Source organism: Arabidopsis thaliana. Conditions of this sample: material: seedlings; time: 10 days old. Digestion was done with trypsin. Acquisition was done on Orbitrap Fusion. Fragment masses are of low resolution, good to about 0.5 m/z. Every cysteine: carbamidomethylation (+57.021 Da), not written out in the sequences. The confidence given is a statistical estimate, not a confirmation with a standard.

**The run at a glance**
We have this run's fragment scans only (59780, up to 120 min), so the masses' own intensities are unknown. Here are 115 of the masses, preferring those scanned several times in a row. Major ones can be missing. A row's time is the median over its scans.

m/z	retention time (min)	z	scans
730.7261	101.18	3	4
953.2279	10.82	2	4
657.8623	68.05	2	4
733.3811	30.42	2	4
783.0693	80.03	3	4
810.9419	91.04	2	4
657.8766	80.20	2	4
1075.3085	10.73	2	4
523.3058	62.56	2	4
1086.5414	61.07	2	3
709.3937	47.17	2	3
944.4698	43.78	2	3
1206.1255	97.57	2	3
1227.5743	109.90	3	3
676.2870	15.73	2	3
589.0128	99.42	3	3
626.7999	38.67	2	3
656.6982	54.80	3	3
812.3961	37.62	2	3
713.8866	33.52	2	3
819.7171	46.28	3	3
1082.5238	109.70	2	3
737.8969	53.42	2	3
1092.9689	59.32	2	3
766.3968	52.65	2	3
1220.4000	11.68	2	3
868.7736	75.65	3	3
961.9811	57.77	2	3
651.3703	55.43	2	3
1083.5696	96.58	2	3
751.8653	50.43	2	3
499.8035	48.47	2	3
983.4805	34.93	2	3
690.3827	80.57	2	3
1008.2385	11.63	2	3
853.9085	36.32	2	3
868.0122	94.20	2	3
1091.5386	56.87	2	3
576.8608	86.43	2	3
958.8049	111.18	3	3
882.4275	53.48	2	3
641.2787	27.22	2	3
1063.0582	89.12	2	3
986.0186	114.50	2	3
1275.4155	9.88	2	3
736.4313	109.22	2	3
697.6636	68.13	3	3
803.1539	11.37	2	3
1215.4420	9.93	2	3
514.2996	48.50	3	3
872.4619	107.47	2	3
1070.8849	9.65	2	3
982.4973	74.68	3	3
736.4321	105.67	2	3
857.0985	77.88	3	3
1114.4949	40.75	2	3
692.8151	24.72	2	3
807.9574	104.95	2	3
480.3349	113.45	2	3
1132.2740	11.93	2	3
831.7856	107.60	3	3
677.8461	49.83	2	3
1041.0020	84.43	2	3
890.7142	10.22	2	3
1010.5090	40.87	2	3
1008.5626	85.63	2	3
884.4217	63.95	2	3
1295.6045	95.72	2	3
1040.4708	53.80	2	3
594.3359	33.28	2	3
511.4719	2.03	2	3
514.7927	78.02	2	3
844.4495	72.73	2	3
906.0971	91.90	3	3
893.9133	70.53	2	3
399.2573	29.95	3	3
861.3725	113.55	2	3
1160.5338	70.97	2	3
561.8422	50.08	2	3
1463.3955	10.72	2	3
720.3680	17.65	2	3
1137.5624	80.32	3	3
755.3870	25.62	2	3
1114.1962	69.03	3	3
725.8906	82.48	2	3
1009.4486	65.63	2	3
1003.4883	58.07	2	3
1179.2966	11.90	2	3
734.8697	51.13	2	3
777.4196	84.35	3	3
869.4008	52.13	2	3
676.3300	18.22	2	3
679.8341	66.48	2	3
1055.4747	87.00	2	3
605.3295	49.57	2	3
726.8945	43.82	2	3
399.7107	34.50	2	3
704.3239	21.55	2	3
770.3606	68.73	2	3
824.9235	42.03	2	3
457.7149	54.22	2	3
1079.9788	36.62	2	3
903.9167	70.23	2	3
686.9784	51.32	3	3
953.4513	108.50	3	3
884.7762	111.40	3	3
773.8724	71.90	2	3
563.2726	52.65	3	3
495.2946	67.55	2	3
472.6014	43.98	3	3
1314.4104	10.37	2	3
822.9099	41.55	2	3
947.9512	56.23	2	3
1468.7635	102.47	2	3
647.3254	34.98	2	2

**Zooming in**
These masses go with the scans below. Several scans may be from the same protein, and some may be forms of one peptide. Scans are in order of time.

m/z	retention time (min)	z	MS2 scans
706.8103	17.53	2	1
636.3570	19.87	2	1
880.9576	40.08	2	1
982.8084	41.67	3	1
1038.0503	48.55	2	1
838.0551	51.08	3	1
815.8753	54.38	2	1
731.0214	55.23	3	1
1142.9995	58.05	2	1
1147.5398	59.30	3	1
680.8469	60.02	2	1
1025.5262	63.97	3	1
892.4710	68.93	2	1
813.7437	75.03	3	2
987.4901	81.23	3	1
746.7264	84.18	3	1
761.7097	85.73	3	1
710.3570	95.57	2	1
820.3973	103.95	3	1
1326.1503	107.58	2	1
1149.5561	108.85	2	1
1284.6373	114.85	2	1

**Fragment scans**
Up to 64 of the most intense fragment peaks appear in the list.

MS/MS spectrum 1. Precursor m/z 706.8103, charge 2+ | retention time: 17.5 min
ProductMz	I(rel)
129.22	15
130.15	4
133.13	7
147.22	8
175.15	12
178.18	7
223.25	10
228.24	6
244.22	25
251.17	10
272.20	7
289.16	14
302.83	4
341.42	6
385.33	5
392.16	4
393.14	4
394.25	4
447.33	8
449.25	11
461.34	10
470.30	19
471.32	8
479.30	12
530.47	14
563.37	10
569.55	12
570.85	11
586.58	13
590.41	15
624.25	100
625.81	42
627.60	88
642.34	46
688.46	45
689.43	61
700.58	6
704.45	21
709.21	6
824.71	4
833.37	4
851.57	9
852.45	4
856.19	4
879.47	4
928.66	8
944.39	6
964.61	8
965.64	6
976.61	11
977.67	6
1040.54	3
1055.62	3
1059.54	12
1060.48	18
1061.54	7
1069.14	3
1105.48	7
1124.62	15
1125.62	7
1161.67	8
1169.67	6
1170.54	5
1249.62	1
Ions assigned: 129.22 is y1-H2O, 133.13 is a1, 147.22 is y1, 244.22 is y2, 272.20 is b2-NH3, 289.16 is b2, 449.25 is b3, 470.30 is y4, 590.41 is y5-NH3, 704.45 is y6, 709.21 is b5, 833.37 is y7-H2O, 851.57 is y7, 852.45 is y7 isotope, 964.61 is y8, 1040.54 is b8, 1124.62 is y9, 1125.62 is y9 isotope, 1249.62 is b10-NH3
Proposed peptide: CQCLM(ox)PHPEPK
Reliability: 99%
Competing matches: -
Source protein: Amidophosphoribosyltransferase 2, chloroplastic (ASE2, Q9STG9)

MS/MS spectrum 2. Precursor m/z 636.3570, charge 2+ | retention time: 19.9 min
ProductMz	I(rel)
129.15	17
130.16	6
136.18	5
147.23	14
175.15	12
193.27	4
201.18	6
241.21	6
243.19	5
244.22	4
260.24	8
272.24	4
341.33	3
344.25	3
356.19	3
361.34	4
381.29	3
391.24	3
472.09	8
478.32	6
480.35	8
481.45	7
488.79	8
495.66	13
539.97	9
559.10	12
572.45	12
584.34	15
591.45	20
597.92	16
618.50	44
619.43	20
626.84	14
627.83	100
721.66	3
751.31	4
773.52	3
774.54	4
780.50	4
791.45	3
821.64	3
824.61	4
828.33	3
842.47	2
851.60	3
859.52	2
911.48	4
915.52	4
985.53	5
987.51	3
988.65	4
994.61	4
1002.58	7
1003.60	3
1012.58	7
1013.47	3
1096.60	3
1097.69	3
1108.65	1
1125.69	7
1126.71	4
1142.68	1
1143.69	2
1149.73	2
Ions assigned: 129.15 is y1-H2O, 147.23 is y1, 243.19 is y2-NH3, 260.24 is y2, 344.25 is y3-NH3, 356.19 is b3, 361.34 is y3, 572.45 is y11^2, 618.50 is y6, 619.43 is y6 isotope, 627.83 is prec-H2O^2, 824.61 is b8, 911.48 is b9, 994.61 is b10-H2O, 1012.58 is b10, 1013.47 is b10 isotope, 1097.69 is a11, 1108.65 is b11-NH3, 1143.69 is y11
Proposed peptide: QRAPSNLGSTLK
Reliability: 99%
Competing matches: -
Source protein: Serine/threonine protein phosphatase 2A regulatory subunit B''beta (B''BETA, Q5QIT3) (or a close relative)

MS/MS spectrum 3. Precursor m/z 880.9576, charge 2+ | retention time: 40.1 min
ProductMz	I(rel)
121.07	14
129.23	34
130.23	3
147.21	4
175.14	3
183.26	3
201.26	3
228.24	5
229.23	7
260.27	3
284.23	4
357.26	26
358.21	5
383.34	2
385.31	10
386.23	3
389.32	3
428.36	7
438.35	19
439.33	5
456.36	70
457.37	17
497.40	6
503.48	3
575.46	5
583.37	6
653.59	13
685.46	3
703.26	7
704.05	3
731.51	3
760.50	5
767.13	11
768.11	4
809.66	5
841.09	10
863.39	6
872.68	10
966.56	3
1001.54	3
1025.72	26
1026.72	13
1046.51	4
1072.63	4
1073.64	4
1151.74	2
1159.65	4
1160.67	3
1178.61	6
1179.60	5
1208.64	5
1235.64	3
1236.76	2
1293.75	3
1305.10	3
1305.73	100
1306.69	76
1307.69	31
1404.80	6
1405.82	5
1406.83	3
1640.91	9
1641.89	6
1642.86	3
Ions assigned: 129.23 is y1-H2O, 147.21 is y1, 201.26 is a2, 229.23 is b2, 260.27 is y2, 357.26 is b3, 358.21 is b3 isotope, 428.36 is a4, 438.35 is b4-H2O, 456.36 is b4, 457.37 is b4 isotope, 575.46 is y5, 653.59 is y12^2, 767.13 is y14^2, 966.56 is y8, 1151.74 is y10, 1208.64 is y11, 1305.73 is y12, 1306.69 is y12 isotope, 1404.80 is y13, 1405.82 is y13 isotope
Proposed peptide: VEKVPGGQFEDSEVLK
Reliability: 99%
Competing matches: -
Source protein: T-complex protein 1 subunit gamma (CCT3, Q84WV1)

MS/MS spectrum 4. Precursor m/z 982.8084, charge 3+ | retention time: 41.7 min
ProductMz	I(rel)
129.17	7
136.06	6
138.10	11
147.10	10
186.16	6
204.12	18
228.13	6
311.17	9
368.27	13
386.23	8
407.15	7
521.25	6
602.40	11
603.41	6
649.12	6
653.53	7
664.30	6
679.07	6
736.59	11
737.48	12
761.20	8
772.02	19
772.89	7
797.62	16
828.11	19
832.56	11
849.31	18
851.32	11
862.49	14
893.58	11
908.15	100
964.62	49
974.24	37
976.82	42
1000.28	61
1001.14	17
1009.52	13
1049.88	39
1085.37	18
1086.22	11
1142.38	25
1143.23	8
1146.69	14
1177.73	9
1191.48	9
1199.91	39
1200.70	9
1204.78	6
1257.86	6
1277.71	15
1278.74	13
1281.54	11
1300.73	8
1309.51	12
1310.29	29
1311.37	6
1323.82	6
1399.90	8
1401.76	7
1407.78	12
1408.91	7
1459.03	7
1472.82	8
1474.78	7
Ions assigned: 129.17 is y1-H2O, 136.06 is imm(Y), 147.10 is y1, 311.17 is b4-H2O, 368.27 is b5-H2O, 386.23 is b5, 521.25 is a6, 664.30 is b7, 761.20 is b8-NH3, 849.31 is b9, 908.15 is y17^2, 964.62 is y18^2, 976.82 is prec-H2O^3, 1000.28 is y19^2, 1049.88 is y20^2, 1085.37 is y21^2, 1142.38 is y22^2, 1199.91 is y23^2, 1204.78 is y10, 1281.54 is y24^2, 1300.73 is b14 or y25-H2O^2, 1309.51 is y25^2
Proposed peptide: (+26)-GGSTGYDNAVALPAGGRGDEEELSKENVK
Reliability: 55%
Competing matches: anything else 45%
Source protein: Oxygen-evolving enhancer protein 1-2, chloroplastic (PSBO2, Q9S841), if the peptide is right

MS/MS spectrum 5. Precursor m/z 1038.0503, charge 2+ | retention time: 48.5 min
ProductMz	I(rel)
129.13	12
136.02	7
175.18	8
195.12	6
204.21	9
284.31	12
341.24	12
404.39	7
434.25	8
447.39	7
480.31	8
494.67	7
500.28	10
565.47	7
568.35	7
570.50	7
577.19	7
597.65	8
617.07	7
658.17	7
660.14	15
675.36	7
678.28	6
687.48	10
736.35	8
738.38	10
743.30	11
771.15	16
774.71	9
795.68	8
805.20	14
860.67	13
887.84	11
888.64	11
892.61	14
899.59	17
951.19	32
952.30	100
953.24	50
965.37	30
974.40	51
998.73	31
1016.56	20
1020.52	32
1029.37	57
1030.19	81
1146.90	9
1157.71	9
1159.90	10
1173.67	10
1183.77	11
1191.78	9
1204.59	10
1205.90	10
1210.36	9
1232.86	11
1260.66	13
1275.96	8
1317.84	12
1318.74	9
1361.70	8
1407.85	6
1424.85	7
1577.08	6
Ions assigned: 129.13 is y1-H2O, 284.31 is y2, 341.24 is y3, 500.28 is b6, 687.48 is y6, 805.20 is b9, 952.30 is y18^2, 965.37 is b19^2, 1029.37 is prec-H2O^2, 1157.71 is y10
Proposed peptide: GDGGGRPHALPIFLFAQGHK
Reliability: 99%
Competing matches: -
Source protein: TRAF-like family protein (At5g26280, A0A1P8BA53)

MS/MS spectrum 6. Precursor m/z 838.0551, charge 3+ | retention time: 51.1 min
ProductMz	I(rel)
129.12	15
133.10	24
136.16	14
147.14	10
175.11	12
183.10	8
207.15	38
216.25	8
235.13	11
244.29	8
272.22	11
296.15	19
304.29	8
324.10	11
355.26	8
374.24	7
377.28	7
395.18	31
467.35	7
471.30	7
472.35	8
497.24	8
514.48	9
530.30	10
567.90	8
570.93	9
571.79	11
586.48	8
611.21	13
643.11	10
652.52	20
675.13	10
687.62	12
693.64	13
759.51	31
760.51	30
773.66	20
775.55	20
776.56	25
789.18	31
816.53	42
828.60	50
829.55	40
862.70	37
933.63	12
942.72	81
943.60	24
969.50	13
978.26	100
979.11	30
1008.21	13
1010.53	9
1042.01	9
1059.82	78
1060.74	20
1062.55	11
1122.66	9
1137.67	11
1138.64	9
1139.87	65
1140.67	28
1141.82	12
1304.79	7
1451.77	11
Ions assigned: 129.12 is y1-H2O, 136.16 is imm(Y), 147.14 is y1, 207.15 is a2, 235.13 is b2, 374.24 is y3, 377.28 is b3-H2O, 395.18 is b3, 471.30 is y4-H2O, 472.35 is y4-NH3, 530.30 is a4, 570.93 is y10^2, 611.21 is b5-H2O, 652.52 is y11^2 or y17^3, 789.18 is y14^2 or b6, 816.53 is y7, 862.70 is y15^2, 933.63 is y16-H2O^2, 942.72 is y16^2, 978.26 is y17^2, 1059.82 is y18^2, 1139.87 is y19^2
Proposed peptide: SFCYACFTGDYPVKPTEDKVK
Reliability: 99%
Competing matches: -
Source protein: Amidophosphoribosyltransferase 2, chloroplastic (ASE2, Q9STG9)

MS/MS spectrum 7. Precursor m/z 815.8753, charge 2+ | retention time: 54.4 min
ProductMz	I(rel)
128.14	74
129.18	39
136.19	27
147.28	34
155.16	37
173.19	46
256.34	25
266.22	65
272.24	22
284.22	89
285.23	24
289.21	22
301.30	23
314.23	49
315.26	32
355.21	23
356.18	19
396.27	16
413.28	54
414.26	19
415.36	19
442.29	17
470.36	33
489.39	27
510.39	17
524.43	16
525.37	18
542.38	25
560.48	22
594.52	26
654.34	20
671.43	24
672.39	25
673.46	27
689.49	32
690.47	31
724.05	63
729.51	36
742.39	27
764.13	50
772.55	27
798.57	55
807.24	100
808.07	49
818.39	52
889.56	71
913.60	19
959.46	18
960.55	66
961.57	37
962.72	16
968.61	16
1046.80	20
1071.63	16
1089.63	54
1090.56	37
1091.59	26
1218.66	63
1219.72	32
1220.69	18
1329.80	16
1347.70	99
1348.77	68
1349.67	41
Ions assigned: 128.14 is a1, 147.28 is y1, 256.34 is a2, 266.22 is b2-H2O, 272.24 is y3-NH3, 284.22 is b2, 289.21 is y3, 396.27 is b3-NH3, 413.28 is b3, 414.26 is b3 isotope, 489.39 is y5, 524.43 is b4-H2O, 525.37 is b4-NH3, 542.38 is b4, 560.48 is y6, 654.34 is b5-NH3, 671.43 is b5, 672.39 is y7-NH3, 689.49 is y7, 742.39 is b6, 807.24 is prec-H2O^2, 818.39 is y8, 889.56 is y9, 960.55 is y10, 961.57 is y10 isotope, 1071.63 is b9 or y11-H2O, 1089.63 is y11, 1090.56 is y11 isotope, 1218.66 is y12, 1219.72 is y12 isotope, 1347.70 is y13, 1348.77 is y13 isotope
Proposed peptide: (ac)-LQEEEAAEEAAEAAK
Reliability: 70%
Competing matches: anything else 30%
Source protein: Large ribosomal subunit protein uL29c (RPL29, Q9FJP3), if the peptide is right

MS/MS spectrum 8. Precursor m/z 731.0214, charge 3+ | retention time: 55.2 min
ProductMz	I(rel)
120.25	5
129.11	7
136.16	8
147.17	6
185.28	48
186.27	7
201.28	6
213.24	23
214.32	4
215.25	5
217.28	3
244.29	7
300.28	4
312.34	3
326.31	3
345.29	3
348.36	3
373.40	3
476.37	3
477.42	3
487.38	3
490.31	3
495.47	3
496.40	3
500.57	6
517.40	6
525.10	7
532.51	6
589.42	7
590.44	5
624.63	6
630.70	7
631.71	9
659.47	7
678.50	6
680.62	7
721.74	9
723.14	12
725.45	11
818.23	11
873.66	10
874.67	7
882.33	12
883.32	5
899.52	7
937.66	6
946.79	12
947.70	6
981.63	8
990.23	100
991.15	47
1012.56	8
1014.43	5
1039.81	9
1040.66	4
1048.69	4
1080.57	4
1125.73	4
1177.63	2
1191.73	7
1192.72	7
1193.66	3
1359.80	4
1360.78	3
Ions assigned: 120.25 is imm(F), 136.16 is imm(Y), 147.17 is y1, 185.28 is a2, 213.24 is b2, 300.28 is b3, 348.36 is y4, 532.51 is y6, 589.42 is y7, 631.71 is y17^3 or y12^2, 680.62 is y13^2, 725.45 is prec-H2O^3, 818.23 is y15^2, 882.33 is y16^2 or y9-NH3, 899.52 is y9, 946.79 is y17^2, 990.23 is y18^2, 1012.56 is y10, 1039.81 is y19^2, 1125.73 is y11, 1359.80 is y13, 1360.78 is y13 isotope
Proposed peptide: LVSEQDCPHLLFYGPSGSGK
Reliability: 99%
Competing matches: -
Source protein: Replication factor C subunit 3 (RFC3, Q8VXX4)

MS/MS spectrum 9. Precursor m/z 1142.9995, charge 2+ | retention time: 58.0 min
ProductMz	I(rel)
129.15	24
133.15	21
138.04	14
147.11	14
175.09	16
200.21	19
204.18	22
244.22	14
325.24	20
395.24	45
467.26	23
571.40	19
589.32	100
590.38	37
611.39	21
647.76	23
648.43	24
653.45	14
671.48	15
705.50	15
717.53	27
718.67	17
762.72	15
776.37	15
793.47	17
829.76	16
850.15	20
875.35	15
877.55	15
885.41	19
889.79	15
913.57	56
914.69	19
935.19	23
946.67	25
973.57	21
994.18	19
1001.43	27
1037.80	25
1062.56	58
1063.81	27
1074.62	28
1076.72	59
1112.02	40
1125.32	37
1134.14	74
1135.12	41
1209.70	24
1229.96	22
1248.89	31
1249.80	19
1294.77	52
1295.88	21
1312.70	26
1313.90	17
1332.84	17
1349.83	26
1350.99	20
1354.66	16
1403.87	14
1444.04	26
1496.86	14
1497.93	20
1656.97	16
Against scan 6, the neutral mass is about 227.16 Da lighter. Shared peaks include scan 6's b3 and y1. Moved by the same mass: scan 6's y7 to 589.32 (y5 here).
Ions assigned: 129.15 is y1-H2O, 147.11 is y1, 244.22 is y2-H2O, 395.24 is b3, 571.40 is y5-H2O, 589.32 is y5, 590.38 is y5 isotope, 611.39 is b5-H2O, 717.53 is y6, 913.57 is y8, 914.69 is y8 isotope, 1076.72 is y9, 1134.14 is prec-H2O^2, 1209.70 is b10, 1248.89 is y11, 1249.80 is y11 isotope, 1332.84 is y12-NH3, 1349.83 is y12, 1350.99 is y12 isotope, 1354.66 is b11-H2O, 1496.86 is y13, 1656.97 is y14
Proposed peptide: SFCYACFTGDYPVKPTEDK
Reliability: 99%
Competing matches: -
Source protein: Amidophosphoribosyltransferase 2, chloroplastic (ASE2, Q9STG9)

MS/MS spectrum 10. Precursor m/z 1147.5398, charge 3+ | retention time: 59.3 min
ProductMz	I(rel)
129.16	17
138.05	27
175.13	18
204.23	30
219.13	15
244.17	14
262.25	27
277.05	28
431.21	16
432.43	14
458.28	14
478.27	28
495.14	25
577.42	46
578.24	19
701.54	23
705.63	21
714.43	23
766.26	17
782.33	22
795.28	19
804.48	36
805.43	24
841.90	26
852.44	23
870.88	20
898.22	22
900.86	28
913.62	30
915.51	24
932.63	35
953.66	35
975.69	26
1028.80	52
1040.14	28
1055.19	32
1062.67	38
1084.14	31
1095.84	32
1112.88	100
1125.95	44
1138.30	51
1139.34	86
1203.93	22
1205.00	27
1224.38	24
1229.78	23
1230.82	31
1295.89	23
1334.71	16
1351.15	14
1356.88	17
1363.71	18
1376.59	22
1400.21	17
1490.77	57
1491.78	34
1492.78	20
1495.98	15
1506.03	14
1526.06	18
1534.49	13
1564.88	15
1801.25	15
Ions assigned: no assignments
Proposed peptide: unassigned

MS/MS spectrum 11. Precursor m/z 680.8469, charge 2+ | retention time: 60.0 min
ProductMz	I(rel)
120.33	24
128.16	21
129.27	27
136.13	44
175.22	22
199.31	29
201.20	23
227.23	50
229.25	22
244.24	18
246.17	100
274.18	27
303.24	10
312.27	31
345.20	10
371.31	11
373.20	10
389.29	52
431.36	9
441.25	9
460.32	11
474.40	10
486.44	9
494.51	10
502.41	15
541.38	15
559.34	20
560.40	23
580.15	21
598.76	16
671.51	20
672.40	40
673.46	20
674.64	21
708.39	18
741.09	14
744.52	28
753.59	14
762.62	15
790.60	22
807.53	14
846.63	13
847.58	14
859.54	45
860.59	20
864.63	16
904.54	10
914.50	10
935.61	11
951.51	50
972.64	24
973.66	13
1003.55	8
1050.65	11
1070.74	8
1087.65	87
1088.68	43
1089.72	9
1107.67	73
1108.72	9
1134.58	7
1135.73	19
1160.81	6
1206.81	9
Ions assigned: 175.22 is y1, 246.17 is a2, 274.18 is b2, 371.31 is y3-H2O or b3-H2O, 389.29 is y3, 474.40 is a4, 502.41 is y4 or b4, 541.38 is y5-H2O, 559.34 is y5, 673.46 is y6, 744.52 is y7, 859.54 is y8, 860.59 is y8 isotope, 972.64 is y9, 973.66 is y9 isotope, 1087.65 is y10, 1088.68 is y10 isotope
Proposed peptide: CIDLDANGIITR
Reliability: 99%
Competing matches: -
Source protein: Serine/threonine protein phosphatase 2A regulatory subunit B''beta (B''BETA, Q5QIT3) (or a close relative)

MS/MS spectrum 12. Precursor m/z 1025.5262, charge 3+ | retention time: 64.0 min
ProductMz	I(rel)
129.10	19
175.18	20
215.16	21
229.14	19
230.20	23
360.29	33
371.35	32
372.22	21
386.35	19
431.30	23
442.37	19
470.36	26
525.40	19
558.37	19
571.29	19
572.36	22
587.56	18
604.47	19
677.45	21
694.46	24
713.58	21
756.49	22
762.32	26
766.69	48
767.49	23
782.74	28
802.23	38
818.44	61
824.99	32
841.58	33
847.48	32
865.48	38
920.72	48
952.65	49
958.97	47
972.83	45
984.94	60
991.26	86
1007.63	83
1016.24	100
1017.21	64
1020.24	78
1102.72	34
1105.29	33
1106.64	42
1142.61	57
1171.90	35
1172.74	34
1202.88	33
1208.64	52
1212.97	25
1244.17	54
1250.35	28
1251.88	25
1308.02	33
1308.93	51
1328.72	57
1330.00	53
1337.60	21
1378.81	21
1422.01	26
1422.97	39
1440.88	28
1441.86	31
Ions assigned: 129.10 is y1-H2O, 230.20 is b5^2, 360.29 is b4, 431.30 is a5, 525.40 is y10^2, 572.36 is b6, 762.32 is b14^2, 984.94 is b18^2, 1106.64 is y11, 1212.97 is b24^2, 1251.88 is y23^2, 1308.02 is y24^2, 1378.81 is b13-NH3, 1422.01 is y27^2 or y14
Proposed peptide: ACGAVIVNRPDELQESDIGTGAGLFEVKK picked at isotope +1
Reliability: 55%
Competing matches: anything else 45%
Source protein: T-complex protein 1 subunit gamma (CCT3, Q84WV1), if the peptide is right

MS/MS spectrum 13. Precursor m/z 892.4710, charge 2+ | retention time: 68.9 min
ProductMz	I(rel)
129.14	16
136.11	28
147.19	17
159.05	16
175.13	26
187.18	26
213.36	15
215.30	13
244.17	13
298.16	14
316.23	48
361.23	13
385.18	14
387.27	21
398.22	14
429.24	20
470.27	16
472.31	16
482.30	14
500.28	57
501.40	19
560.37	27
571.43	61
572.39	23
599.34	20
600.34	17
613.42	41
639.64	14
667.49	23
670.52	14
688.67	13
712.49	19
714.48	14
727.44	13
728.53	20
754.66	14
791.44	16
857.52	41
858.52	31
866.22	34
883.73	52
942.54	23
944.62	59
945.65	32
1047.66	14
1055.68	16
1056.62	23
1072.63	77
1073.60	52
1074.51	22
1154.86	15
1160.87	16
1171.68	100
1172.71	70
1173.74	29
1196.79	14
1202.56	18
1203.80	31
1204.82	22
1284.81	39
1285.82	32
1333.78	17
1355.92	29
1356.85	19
Ions assigned: 175.13 is y1, 187.18 is b2, 298.16 is b3-H2O, 316.23 is b3, 361.23 is y2, 429.24 is b4, 472.31 is a5, 482.30 is b5-H2O, 500.28 is b5, 501.40 is b5 isotope, 571.43 is y4, 572.39 is y4 isotope, 613.42 is b6, 712.49 is b7, 857.52 is y7, 883.73 is prec-H2O^2, 944.62 is y8, 945.65 is y8 isotope, 1072.63 is y9, 1073.60 is y9 isotope, 1171.68 is y10, 1172.71 is y10 isotope, 1284.81 is y11, 1285.82 is y11 isotope, 1355.92 is y12, 1356.85 is y12 isotope
Proposed peptide: GEEIAIVQSGTQPIWR
Reliability: 99%
Competing matches: -
Source protein: Plastidial pyruvate kinase 2 (PKP2, Q9FLW9)

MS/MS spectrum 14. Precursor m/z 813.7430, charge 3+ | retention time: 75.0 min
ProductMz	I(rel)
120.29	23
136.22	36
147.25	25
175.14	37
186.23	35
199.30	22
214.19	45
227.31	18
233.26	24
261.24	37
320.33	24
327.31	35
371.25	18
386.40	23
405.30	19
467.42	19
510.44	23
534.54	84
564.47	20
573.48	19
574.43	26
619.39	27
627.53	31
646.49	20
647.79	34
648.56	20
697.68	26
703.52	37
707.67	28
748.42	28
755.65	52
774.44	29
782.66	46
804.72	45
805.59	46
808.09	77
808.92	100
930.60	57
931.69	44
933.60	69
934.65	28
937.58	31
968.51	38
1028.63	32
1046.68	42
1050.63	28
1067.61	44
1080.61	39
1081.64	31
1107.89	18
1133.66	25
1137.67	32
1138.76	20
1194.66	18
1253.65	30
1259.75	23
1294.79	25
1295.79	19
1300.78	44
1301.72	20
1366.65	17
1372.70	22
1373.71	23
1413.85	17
Ions assigned: 120.29 is imm(F), 136.22 is b3^2, 175.14 is y1, 186.23 is a2, 214.19 is b2, 386.40 is b4, 467.42 is b9^2, 534.54 is y9^2, 564.47 is b11-H2O^2, 573.48 is b11^2, 574.43 is y5, 619.39 is y11^2, 646.49 is b6, 647.79 is y12^2, 697.68 is y13^2, 703.52 is y6, 755.65 is b15^2, 782.66 is y15^2, 808.09 is prec-H2O^3, 930.60 is y8, 931.69 is y8 isotope, 933.60 is b9 or b18^2, 1028.63 is b10-H2O, 1046.68 is b10, 1050.63 is y9-NH3, 1067.61 is y9, 1259.75 is b13, 1294.79 is y12, 1295.79 is y12 isotope, 1372.70 is b14, 1373.71 is b14 isotope
Proposed peptide: RGGDFIDDGLVGGIHNIEGGWVR
Reliability: 99%
Competing matches: -
Source protein: Amidophosphoribosyltransferase 2, chloroplastic (ASE2, Q9STG9)

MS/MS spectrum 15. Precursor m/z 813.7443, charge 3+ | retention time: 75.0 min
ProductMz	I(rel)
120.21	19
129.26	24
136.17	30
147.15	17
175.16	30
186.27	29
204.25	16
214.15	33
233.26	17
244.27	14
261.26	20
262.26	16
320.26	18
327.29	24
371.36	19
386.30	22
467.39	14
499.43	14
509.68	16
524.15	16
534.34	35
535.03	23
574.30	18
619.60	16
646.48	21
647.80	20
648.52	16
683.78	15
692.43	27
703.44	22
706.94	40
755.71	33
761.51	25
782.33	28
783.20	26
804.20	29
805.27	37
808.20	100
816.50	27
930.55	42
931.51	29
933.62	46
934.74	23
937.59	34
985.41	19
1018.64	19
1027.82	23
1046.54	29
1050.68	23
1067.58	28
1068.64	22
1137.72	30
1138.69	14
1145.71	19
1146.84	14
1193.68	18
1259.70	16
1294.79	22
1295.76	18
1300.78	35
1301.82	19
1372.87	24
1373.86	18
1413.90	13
The same precursor as scan 14 and at about the same time. Recurring here: scan 14's y6, y8, y9, y9^2, y11^2, y12, y12^2 and y15^2.
Ions assigned: 120.21 is imm(F), 129.26 is a1, 136.17 is b3^2, 175.16 is y1, 186.27 is a2, 214.15 is b2, 386.30 is b4, 467.39 is b9^2, 534.34 is y9^2, 574.30 is y5, 619.60 is y11^2, 646.48 is b6, 647.80 is y12^2, 703.44 is y6, 755.71 is b15^2 or b22^3, 761.51 is b7, 782.33 is y15^2, 816.50 is y7, 930.55 is y8, 931.51 is y8 isotope, 933.62 is b18^2, 1018.64 is y19-H2O^2 or a10, 1027.82 is y19^2, 1046.54 is b10, 1067.58 is y9, 1068.64 is y9 isotope, 1145.71 is b11, 1146.84 is b11 isotope, 1259.70 is b13, 1294.79 is y12, 1295.76 is y12 isotope, 1372.87 is b14, 1373.86 is b14 isotope
Proposed peptide: RGGDFIDDGLVGGIHNIEGGWVR
Reliability: 99%
Competing matches: -
Source protein: Amidophosphoribosyltransferase 2, chloroplastic (ASE2, Q9STG9)

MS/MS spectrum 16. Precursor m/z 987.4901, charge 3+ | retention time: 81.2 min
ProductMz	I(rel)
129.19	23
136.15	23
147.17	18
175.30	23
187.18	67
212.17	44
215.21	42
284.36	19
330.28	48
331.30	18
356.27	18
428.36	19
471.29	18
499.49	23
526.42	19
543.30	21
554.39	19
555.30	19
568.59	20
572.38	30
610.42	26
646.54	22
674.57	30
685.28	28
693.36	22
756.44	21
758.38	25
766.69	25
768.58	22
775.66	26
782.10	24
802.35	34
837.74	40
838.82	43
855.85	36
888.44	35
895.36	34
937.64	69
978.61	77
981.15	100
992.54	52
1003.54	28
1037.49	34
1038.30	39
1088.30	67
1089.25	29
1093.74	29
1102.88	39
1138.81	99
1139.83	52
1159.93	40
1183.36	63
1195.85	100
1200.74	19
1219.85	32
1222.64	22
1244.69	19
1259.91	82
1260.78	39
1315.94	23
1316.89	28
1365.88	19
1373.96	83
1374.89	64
Ions assigned: 175.30 is y1, 187.18 is a2, 215.21 is b2, 330.28 is b3, 554.39 is b5-H2O, 572.38 is b5, 685.28 is b6, 693.36 is y6, 768.58 is b7-H2O, 895.36 is y8, 937.64 is y17^2, 981.15 is y18^2, 992.54 is y9, 1037.49 is y19^2, 1088.30 is y20^2, 1093.74 is y10, 1138.81 is y21^2, 1259.91 is y23^2, 1373.96 is y25^2
Proposed peptide: TIDLELTTLSSTNHVELTPSDAGFQDR
Reliability: 99%
Competing matches: -
Source protein: Replication factor C subunit 3 (RFC3, Q8VXX4)

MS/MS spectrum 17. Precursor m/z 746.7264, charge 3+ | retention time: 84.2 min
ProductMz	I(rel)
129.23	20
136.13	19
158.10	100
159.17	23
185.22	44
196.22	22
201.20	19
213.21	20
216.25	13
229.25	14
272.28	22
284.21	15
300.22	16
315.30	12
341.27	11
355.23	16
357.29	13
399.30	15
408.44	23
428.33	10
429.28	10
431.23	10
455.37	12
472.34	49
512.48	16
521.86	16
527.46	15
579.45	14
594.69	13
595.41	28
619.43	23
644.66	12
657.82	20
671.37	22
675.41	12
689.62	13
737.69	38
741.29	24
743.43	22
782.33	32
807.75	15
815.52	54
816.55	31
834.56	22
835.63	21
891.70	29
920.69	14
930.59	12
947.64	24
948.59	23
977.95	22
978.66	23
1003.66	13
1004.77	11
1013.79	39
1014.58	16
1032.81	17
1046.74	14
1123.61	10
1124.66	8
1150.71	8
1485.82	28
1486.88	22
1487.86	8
Ions assigned: 129.23 is y1-H2O, 185.22 is a1, 213.21 is b1, 284.21 is b2, 357.29 is y3-H2O, 399.30 is b3, 408.44 is y7^2, 455.37 is y4-NH3, 472.34 is y4, 512.48 is b4, 595.41 is b11-H2O^2, 619.43 is y5, 743.43 is y14^2, 807.75 is y15^2, 815.52 is y7, 816.55 is y7 isotope, 920.69 is y17^2, 930.59 is y8, 977.95 is y18^2, 1013.79 is y19^2, 1046.74 is b19^2, 1485.82 is y14, 1486.88 is y14 isotope
Proposed peptide: (+26)-WADIIKPGSVNTDPVFPNNK
Reliability: 85%
Competing matches: anything else 15%
Source protein: Photosystem I chlorophyll a/b-binding protein 2, chloroplastic (LHCA2, Q9SYW8)

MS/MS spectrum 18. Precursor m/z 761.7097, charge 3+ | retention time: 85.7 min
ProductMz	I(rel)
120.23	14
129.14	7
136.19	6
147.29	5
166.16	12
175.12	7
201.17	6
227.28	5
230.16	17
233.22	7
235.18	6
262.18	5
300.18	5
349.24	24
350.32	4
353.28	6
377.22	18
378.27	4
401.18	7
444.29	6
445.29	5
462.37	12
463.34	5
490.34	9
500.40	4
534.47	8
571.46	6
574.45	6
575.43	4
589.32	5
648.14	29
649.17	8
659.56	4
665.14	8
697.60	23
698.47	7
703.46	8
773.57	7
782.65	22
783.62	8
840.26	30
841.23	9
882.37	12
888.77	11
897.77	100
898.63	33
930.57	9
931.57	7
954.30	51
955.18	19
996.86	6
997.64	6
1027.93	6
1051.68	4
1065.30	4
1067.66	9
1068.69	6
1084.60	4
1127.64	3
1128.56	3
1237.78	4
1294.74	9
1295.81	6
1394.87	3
Compared with scan 14, this peptide measures about 156.10 Da lighter. Shared peaks include scan 14's y6, y8, y9, y9^2, y12, y12^2, y13^2 and y15^2. Shifted by that mass: scan 14's b4 to 230.16 (b3 here), b6 to 490.34 (b5 here).
Ions assigned: 120.23 is imm(F), 175.12 is y1, 230.16 is b3, 349.24 is a4, 377.22 is b4, 378.27 is b4 isotope, 462.37 is a5, 490.34 is b5, 500.40 is y4-NH3, 534.47 is y9^2, 574.45 is y5, 648.14 is y12^2, 697.60 is y13^2, 703.46 is y6, 773.57 is y15-H2O^2, 782.65 is y15^2, 840.26 is y16^2, 888.77 is y17-H2O^2, 897.77 is y17^2, 930.57 is y8, 931.57 is y8 isotope, 954.30 is y18^2, 1067.66 is y9, 1068.69 is y9 isotope, 1237.78 is y11, 1294.74 is y12, 1295.81 is y12 isotope
Proposed peptide: GGDFIDDGLVGGIHNIEGGWVR
Reliability: 99%
Competing matches: -
Source protein: Amidophosphoribosyltransferase 2, chloroplastic (ASE2, Q9STG9)

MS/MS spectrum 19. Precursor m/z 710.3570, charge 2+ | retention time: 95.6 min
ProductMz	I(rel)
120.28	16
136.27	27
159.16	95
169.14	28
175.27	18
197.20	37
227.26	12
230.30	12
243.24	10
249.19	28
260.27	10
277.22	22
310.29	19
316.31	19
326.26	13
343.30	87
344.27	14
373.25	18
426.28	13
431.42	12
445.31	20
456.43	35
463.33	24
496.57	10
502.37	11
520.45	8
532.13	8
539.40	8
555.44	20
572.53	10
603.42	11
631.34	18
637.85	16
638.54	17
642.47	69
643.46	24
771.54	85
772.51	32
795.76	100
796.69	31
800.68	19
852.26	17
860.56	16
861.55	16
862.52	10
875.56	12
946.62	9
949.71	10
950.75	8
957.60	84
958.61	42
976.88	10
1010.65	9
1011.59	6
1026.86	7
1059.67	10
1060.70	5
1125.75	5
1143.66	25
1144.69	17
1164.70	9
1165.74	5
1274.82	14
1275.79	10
Ions assigned: 120.28 is imm(F), 159.16 is imm(W), 175.27 is y1, 249.19 is a2, 277.22 is b2, 326.26 is y3-NH3, 343.30 is y3, 445.31 is b3-H2O, 456.43 is y4, 463.33 is b3, 555.44 is y5, 572.53 is y9^2, 631.34 is b4-H2O, 642.47 is y6, 643.46 is y6 isotope, 771.54 is y7, 772.51 is y7 isotope, 957.60 is y8, 958.61 is y8 isotope, 1059.67 is b8-H2O, 1060.70 is b8-H2O isotope, 1125.75 is y9-H2O, 1143.66 is y9, 1144.69 is y9 isotope
Proposed peptide: EFWWESVIPAR
Reliability: 99%
Competing matches: -
Source protein: YqaJ viral recombinase domain-containing protein (At1g67660, A0A178WQM0)

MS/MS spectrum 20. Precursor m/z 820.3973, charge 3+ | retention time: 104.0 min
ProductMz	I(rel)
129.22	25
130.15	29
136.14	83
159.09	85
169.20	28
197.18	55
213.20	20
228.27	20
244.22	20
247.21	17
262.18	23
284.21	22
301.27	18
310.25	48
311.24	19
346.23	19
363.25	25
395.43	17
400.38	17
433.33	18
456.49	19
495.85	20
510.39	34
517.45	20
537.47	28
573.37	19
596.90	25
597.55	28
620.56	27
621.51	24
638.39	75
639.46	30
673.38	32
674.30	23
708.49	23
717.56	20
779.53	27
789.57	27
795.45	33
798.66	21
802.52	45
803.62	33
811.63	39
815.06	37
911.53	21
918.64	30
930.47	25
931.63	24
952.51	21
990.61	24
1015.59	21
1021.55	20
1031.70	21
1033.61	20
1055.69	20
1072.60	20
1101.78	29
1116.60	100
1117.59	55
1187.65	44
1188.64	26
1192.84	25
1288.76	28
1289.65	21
Ions assigned: 129.22 is y1-H2O, 130.15 is y1-NH3, 136.14 is imm(Y), 159.09 is imm(W), 169.20 is a2, 197.18 is b2, 244.22 is y2-H2O, 262.18 is y2, 310.25 is b3, 346.23 is y3-NH3, 363.25 is y3, 395.43 is a4, 510.39 is y4, 537.47 is b5, 620.56 is b6-H2O, 638.39 is b6, 639.46 is b6 isotope, 673.38 is y5, 717.56 is b7-H2O or y12-H2O^2, 802.52 is y6, 911.53 is y15^2, 930.47 is y7, 990.61 is b9-H2O, 1116.60 is y9, 1117.59 is y9 isotope, 1187.65 is y10, 1188.64 is y10 isotope, 1288.76 is y11, 1289.65 is y11 isotope
Proposed peptide: (+26)-IGILNTPSWYTAGEQEYFTDK
Reliability: 80%
Competing matches: anything else 20%
Source protein: Photosystem I chlorophyll a/b-binding protein 2, chloroplastic (LHCA2, Q9SYW8), if the peptide is right

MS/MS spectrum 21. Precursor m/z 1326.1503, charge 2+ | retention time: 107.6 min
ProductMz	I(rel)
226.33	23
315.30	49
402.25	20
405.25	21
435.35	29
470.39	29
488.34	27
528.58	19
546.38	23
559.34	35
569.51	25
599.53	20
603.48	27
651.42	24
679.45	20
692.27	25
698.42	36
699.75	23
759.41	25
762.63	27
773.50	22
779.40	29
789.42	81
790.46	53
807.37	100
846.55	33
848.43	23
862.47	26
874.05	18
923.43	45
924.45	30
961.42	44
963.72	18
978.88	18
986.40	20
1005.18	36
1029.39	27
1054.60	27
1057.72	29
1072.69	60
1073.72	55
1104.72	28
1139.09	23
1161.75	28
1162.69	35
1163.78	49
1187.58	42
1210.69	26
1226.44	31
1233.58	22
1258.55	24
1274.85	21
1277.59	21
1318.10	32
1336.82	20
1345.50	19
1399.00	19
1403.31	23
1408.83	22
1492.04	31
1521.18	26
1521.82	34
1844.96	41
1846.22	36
Ions assigned: 315.30 is y3, 402.25 is y4, 470.39 is b5-H2O, 488.34 is b5, 546.38 is y6, 559.34 is a6, 569.51 is b6-H2O, 603.48 is y7, 779.40 is a8, 789.42 is b8-H2O, 790.46 is b8-H2O isotope, 807.37 is b8, 862.47 is y9, 923.43 is y18^2, 961.42 is b10, 1054.60 is y11-H2O, 1072.69 is y11, 1187.58 is y12, 1844.96 is y18
Proposed peptide: LTGTDVGYPGGLWFDPLGW(ox)GSGSPAK
Reliability: 25%
Competing matches: LTGTDVGYPGGLWFDP(ox)LGWGSGSPAK 10%; anything else 65%
The doubt is over which residue is modified.
Source protein: Photosystem I chlorophyll a/b-binding protein 2, chloroplastic (LHCA2, Q9SYW8), if the peptide is right

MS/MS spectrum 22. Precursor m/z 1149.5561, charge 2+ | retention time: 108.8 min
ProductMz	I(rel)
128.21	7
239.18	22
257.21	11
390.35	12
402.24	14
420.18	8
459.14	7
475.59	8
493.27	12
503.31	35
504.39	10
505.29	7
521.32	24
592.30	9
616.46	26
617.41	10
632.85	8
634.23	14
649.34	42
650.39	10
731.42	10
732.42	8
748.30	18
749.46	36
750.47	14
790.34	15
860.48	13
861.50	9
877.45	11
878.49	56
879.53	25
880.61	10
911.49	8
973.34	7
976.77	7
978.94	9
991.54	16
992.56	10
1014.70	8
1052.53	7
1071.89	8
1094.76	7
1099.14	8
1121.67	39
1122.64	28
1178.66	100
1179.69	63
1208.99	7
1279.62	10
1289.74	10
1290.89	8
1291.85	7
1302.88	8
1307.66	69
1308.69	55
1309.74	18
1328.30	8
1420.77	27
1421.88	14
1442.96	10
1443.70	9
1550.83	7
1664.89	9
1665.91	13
Ions assigned: 128.21 is a1, 239.18 is b2-H2O, 257.21 is b2, 390.35 is y4, 402.24 is b3-H2O, 420.18 is b3, 493.27 is a4, 503.31 is b4-H2O, 504.39 is b4-H2O isotope, 505.29 is y5, 521.32 is b4, 592.30 is y6, 616.46 is b5-H2O, 617.41 is b5-H2O isotope, 649.34 is y7, 650.39 is y7 isotope, 731.42 is b6-H2O or y8-NH3, 748.30 is y8, 749.46 is b6, 750.47 is b6 isotope, 860.48 is b7-H2O or y9-NH3, 877.45 is y9, 878.49 is b7, 879.53 is b7 isotope, 991.54 is b8, 992.56 is b8 isotope, 1121.67 is y11, 1122.64 is y11 isotope, 1178.66 is y12, 1179.69 is y12 isotope, 1289.74 is y13-H2O, 1290.89 is y13-H2O isotope, 1307.66 is y13, 1308.69 is y13 isotope, 1420.77 is y14, 1421.88 is y14 isotope, 1550.83 is b13, 1664.89 is y16
Proposed peptide: (ac)-LTYTLDEIEGPFEVGSDGSVK
Reliability: 80%
Competing matches: anything else 20%
Source protein: Oxygen-evolving enhancer protein 1-2, chloroplastic (PSBO2, Q9S841), if the peptide is right

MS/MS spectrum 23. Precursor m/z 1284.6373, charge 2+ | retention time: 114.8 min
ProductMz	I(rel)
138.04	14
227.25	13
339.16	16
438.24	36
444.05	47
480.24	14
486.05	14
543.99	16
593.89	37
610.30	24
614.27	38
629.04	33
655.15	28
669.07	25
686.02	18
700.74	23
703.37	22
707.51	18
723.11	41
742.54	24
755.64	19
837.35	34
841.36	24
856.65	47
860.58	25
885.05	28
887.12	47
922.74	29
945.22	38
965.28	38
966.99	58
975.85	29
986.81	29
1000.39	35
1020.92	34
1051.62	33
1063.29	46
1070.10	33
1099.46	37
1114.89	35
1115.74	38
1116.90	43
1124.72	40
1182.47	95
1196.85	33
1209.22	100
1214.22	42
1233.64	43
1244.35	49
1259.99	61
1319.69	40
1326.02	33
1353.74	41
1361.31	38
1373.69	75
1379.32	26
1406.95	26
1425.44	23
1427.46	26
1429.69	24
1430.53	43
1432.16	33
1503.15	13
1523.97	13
Ions assigned: 629.04 is y5, 655.15 is b6, 742.54 is y6, 1209.22 is b11, 1244.35 is y10, 1425.44 is a13, 1430.53 is y12
Proposed peptide: RGNLVDAM(ox)QHADEEEDINKVLR
Reliability: 20%
Competing matches: RGNLIDAM(ox)LHADEEEDINKVLR picked at isotope +1 20%; anything else 60%
More than one peptide fits the precursor and some of the fragments.

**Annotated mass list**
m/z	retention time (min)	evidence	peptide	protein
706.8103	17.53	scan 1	CQCLM(ox)PHPEPK	ASE2
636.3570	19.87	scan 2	QRAPSNLGSTLK	B''BETA (or a close relative)
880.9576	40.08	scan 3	VEKVPGGQFEDSEVLK	CCT3
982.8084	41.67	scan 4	(+26)-GGSTGYDNAVALPAGGRGDEEELSKENVK (uncertain)	PSBO2, if the peptide is right
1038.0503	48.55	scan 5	GDGGGRPHALPIFLFAQGHK	TRAF-like family protein (A0A1P8BA53)
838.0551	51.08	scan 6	SFCYACFTGDYPVKPTEDKVK	ASE2
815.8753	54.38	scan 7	(ac)-LQEEEAAEEAAEAAK (uncertain)	RPL29, if the peptide is right
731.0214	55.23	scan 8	LVSEQDCPHLLFYGPSGSGK	RFC3
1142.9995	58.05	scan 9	SFCYACFTGDYPVKPTEDK	ASE2
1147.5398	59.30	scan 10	unknown	-
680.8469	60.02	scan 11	CIDLDANGIITR	B''BETA (or a close relative)
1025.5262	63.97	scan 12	ACGAVIVNRPDELQESDIGTGAGLFEVKK picked at isotope +1 (uncertain)	CCT3, if the peptide is right
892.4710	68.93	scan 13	GEEIAIVQSGTQPIWR	PKP2
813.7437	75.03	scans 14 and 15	RGGDFIDDGLVGGIHNIEGGWVR	ASE2
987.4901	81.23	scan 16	TIDLELTTLSSTNHVELTPSDAGFQDR	RFC3
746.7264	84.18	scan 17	(+26)-WADIIKPGSVNTDPVFPNNK	LHCA2
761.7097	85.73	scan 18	GGDFIDDGLVGGIHNIEGGWVR	ASE2
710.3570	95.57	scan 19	EFWWESVIPAR	YqaJ viral recombinase domain-containing protein (A0A178WQM0)
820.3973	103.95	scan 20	(+26)-IGILNTPSWYTAGEQEYFTDK (uncertain)	LHCA2, if the peptide is right
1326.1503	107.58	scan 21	LTGTDVGYPGGLWFDPLGW(ox)GSGSPAK (only a guess)	LHCA2, if the peptide is right
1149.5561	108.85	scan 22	(ac)-LTYTLDEIEGPFEVGSDGSVK (uncertain)	PSBO2, if the peptide is right
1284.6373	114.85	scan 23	RGNLVDAM(ox)QHADEEEDINKVLR (only a guess)	-

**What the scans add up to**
- Scans 1, 6, 9, 14, 15 and 18: 5 peptides of Amidophosphoribosyltransferase 2, chloroplastic (ASE2, Q9STG9). These scans cover residues 311-321 and 518-561 of its 561 residues.
- Scans 2 and 11: 2 peptides of Serine/threonine protein phosphatase 2A regulatory subunit B''beta (B''BETA, Q5QIT3). These scans cover residues 104-115 and 398-409 of its 536 residues. Each could also come from a close relative.
- Scans 8 and 16: 2 peptides of Replication factor C subunit 3 (RFC3, Q8VXX4). These scans cover residues 28-47 and 81-107 of its 354 residues.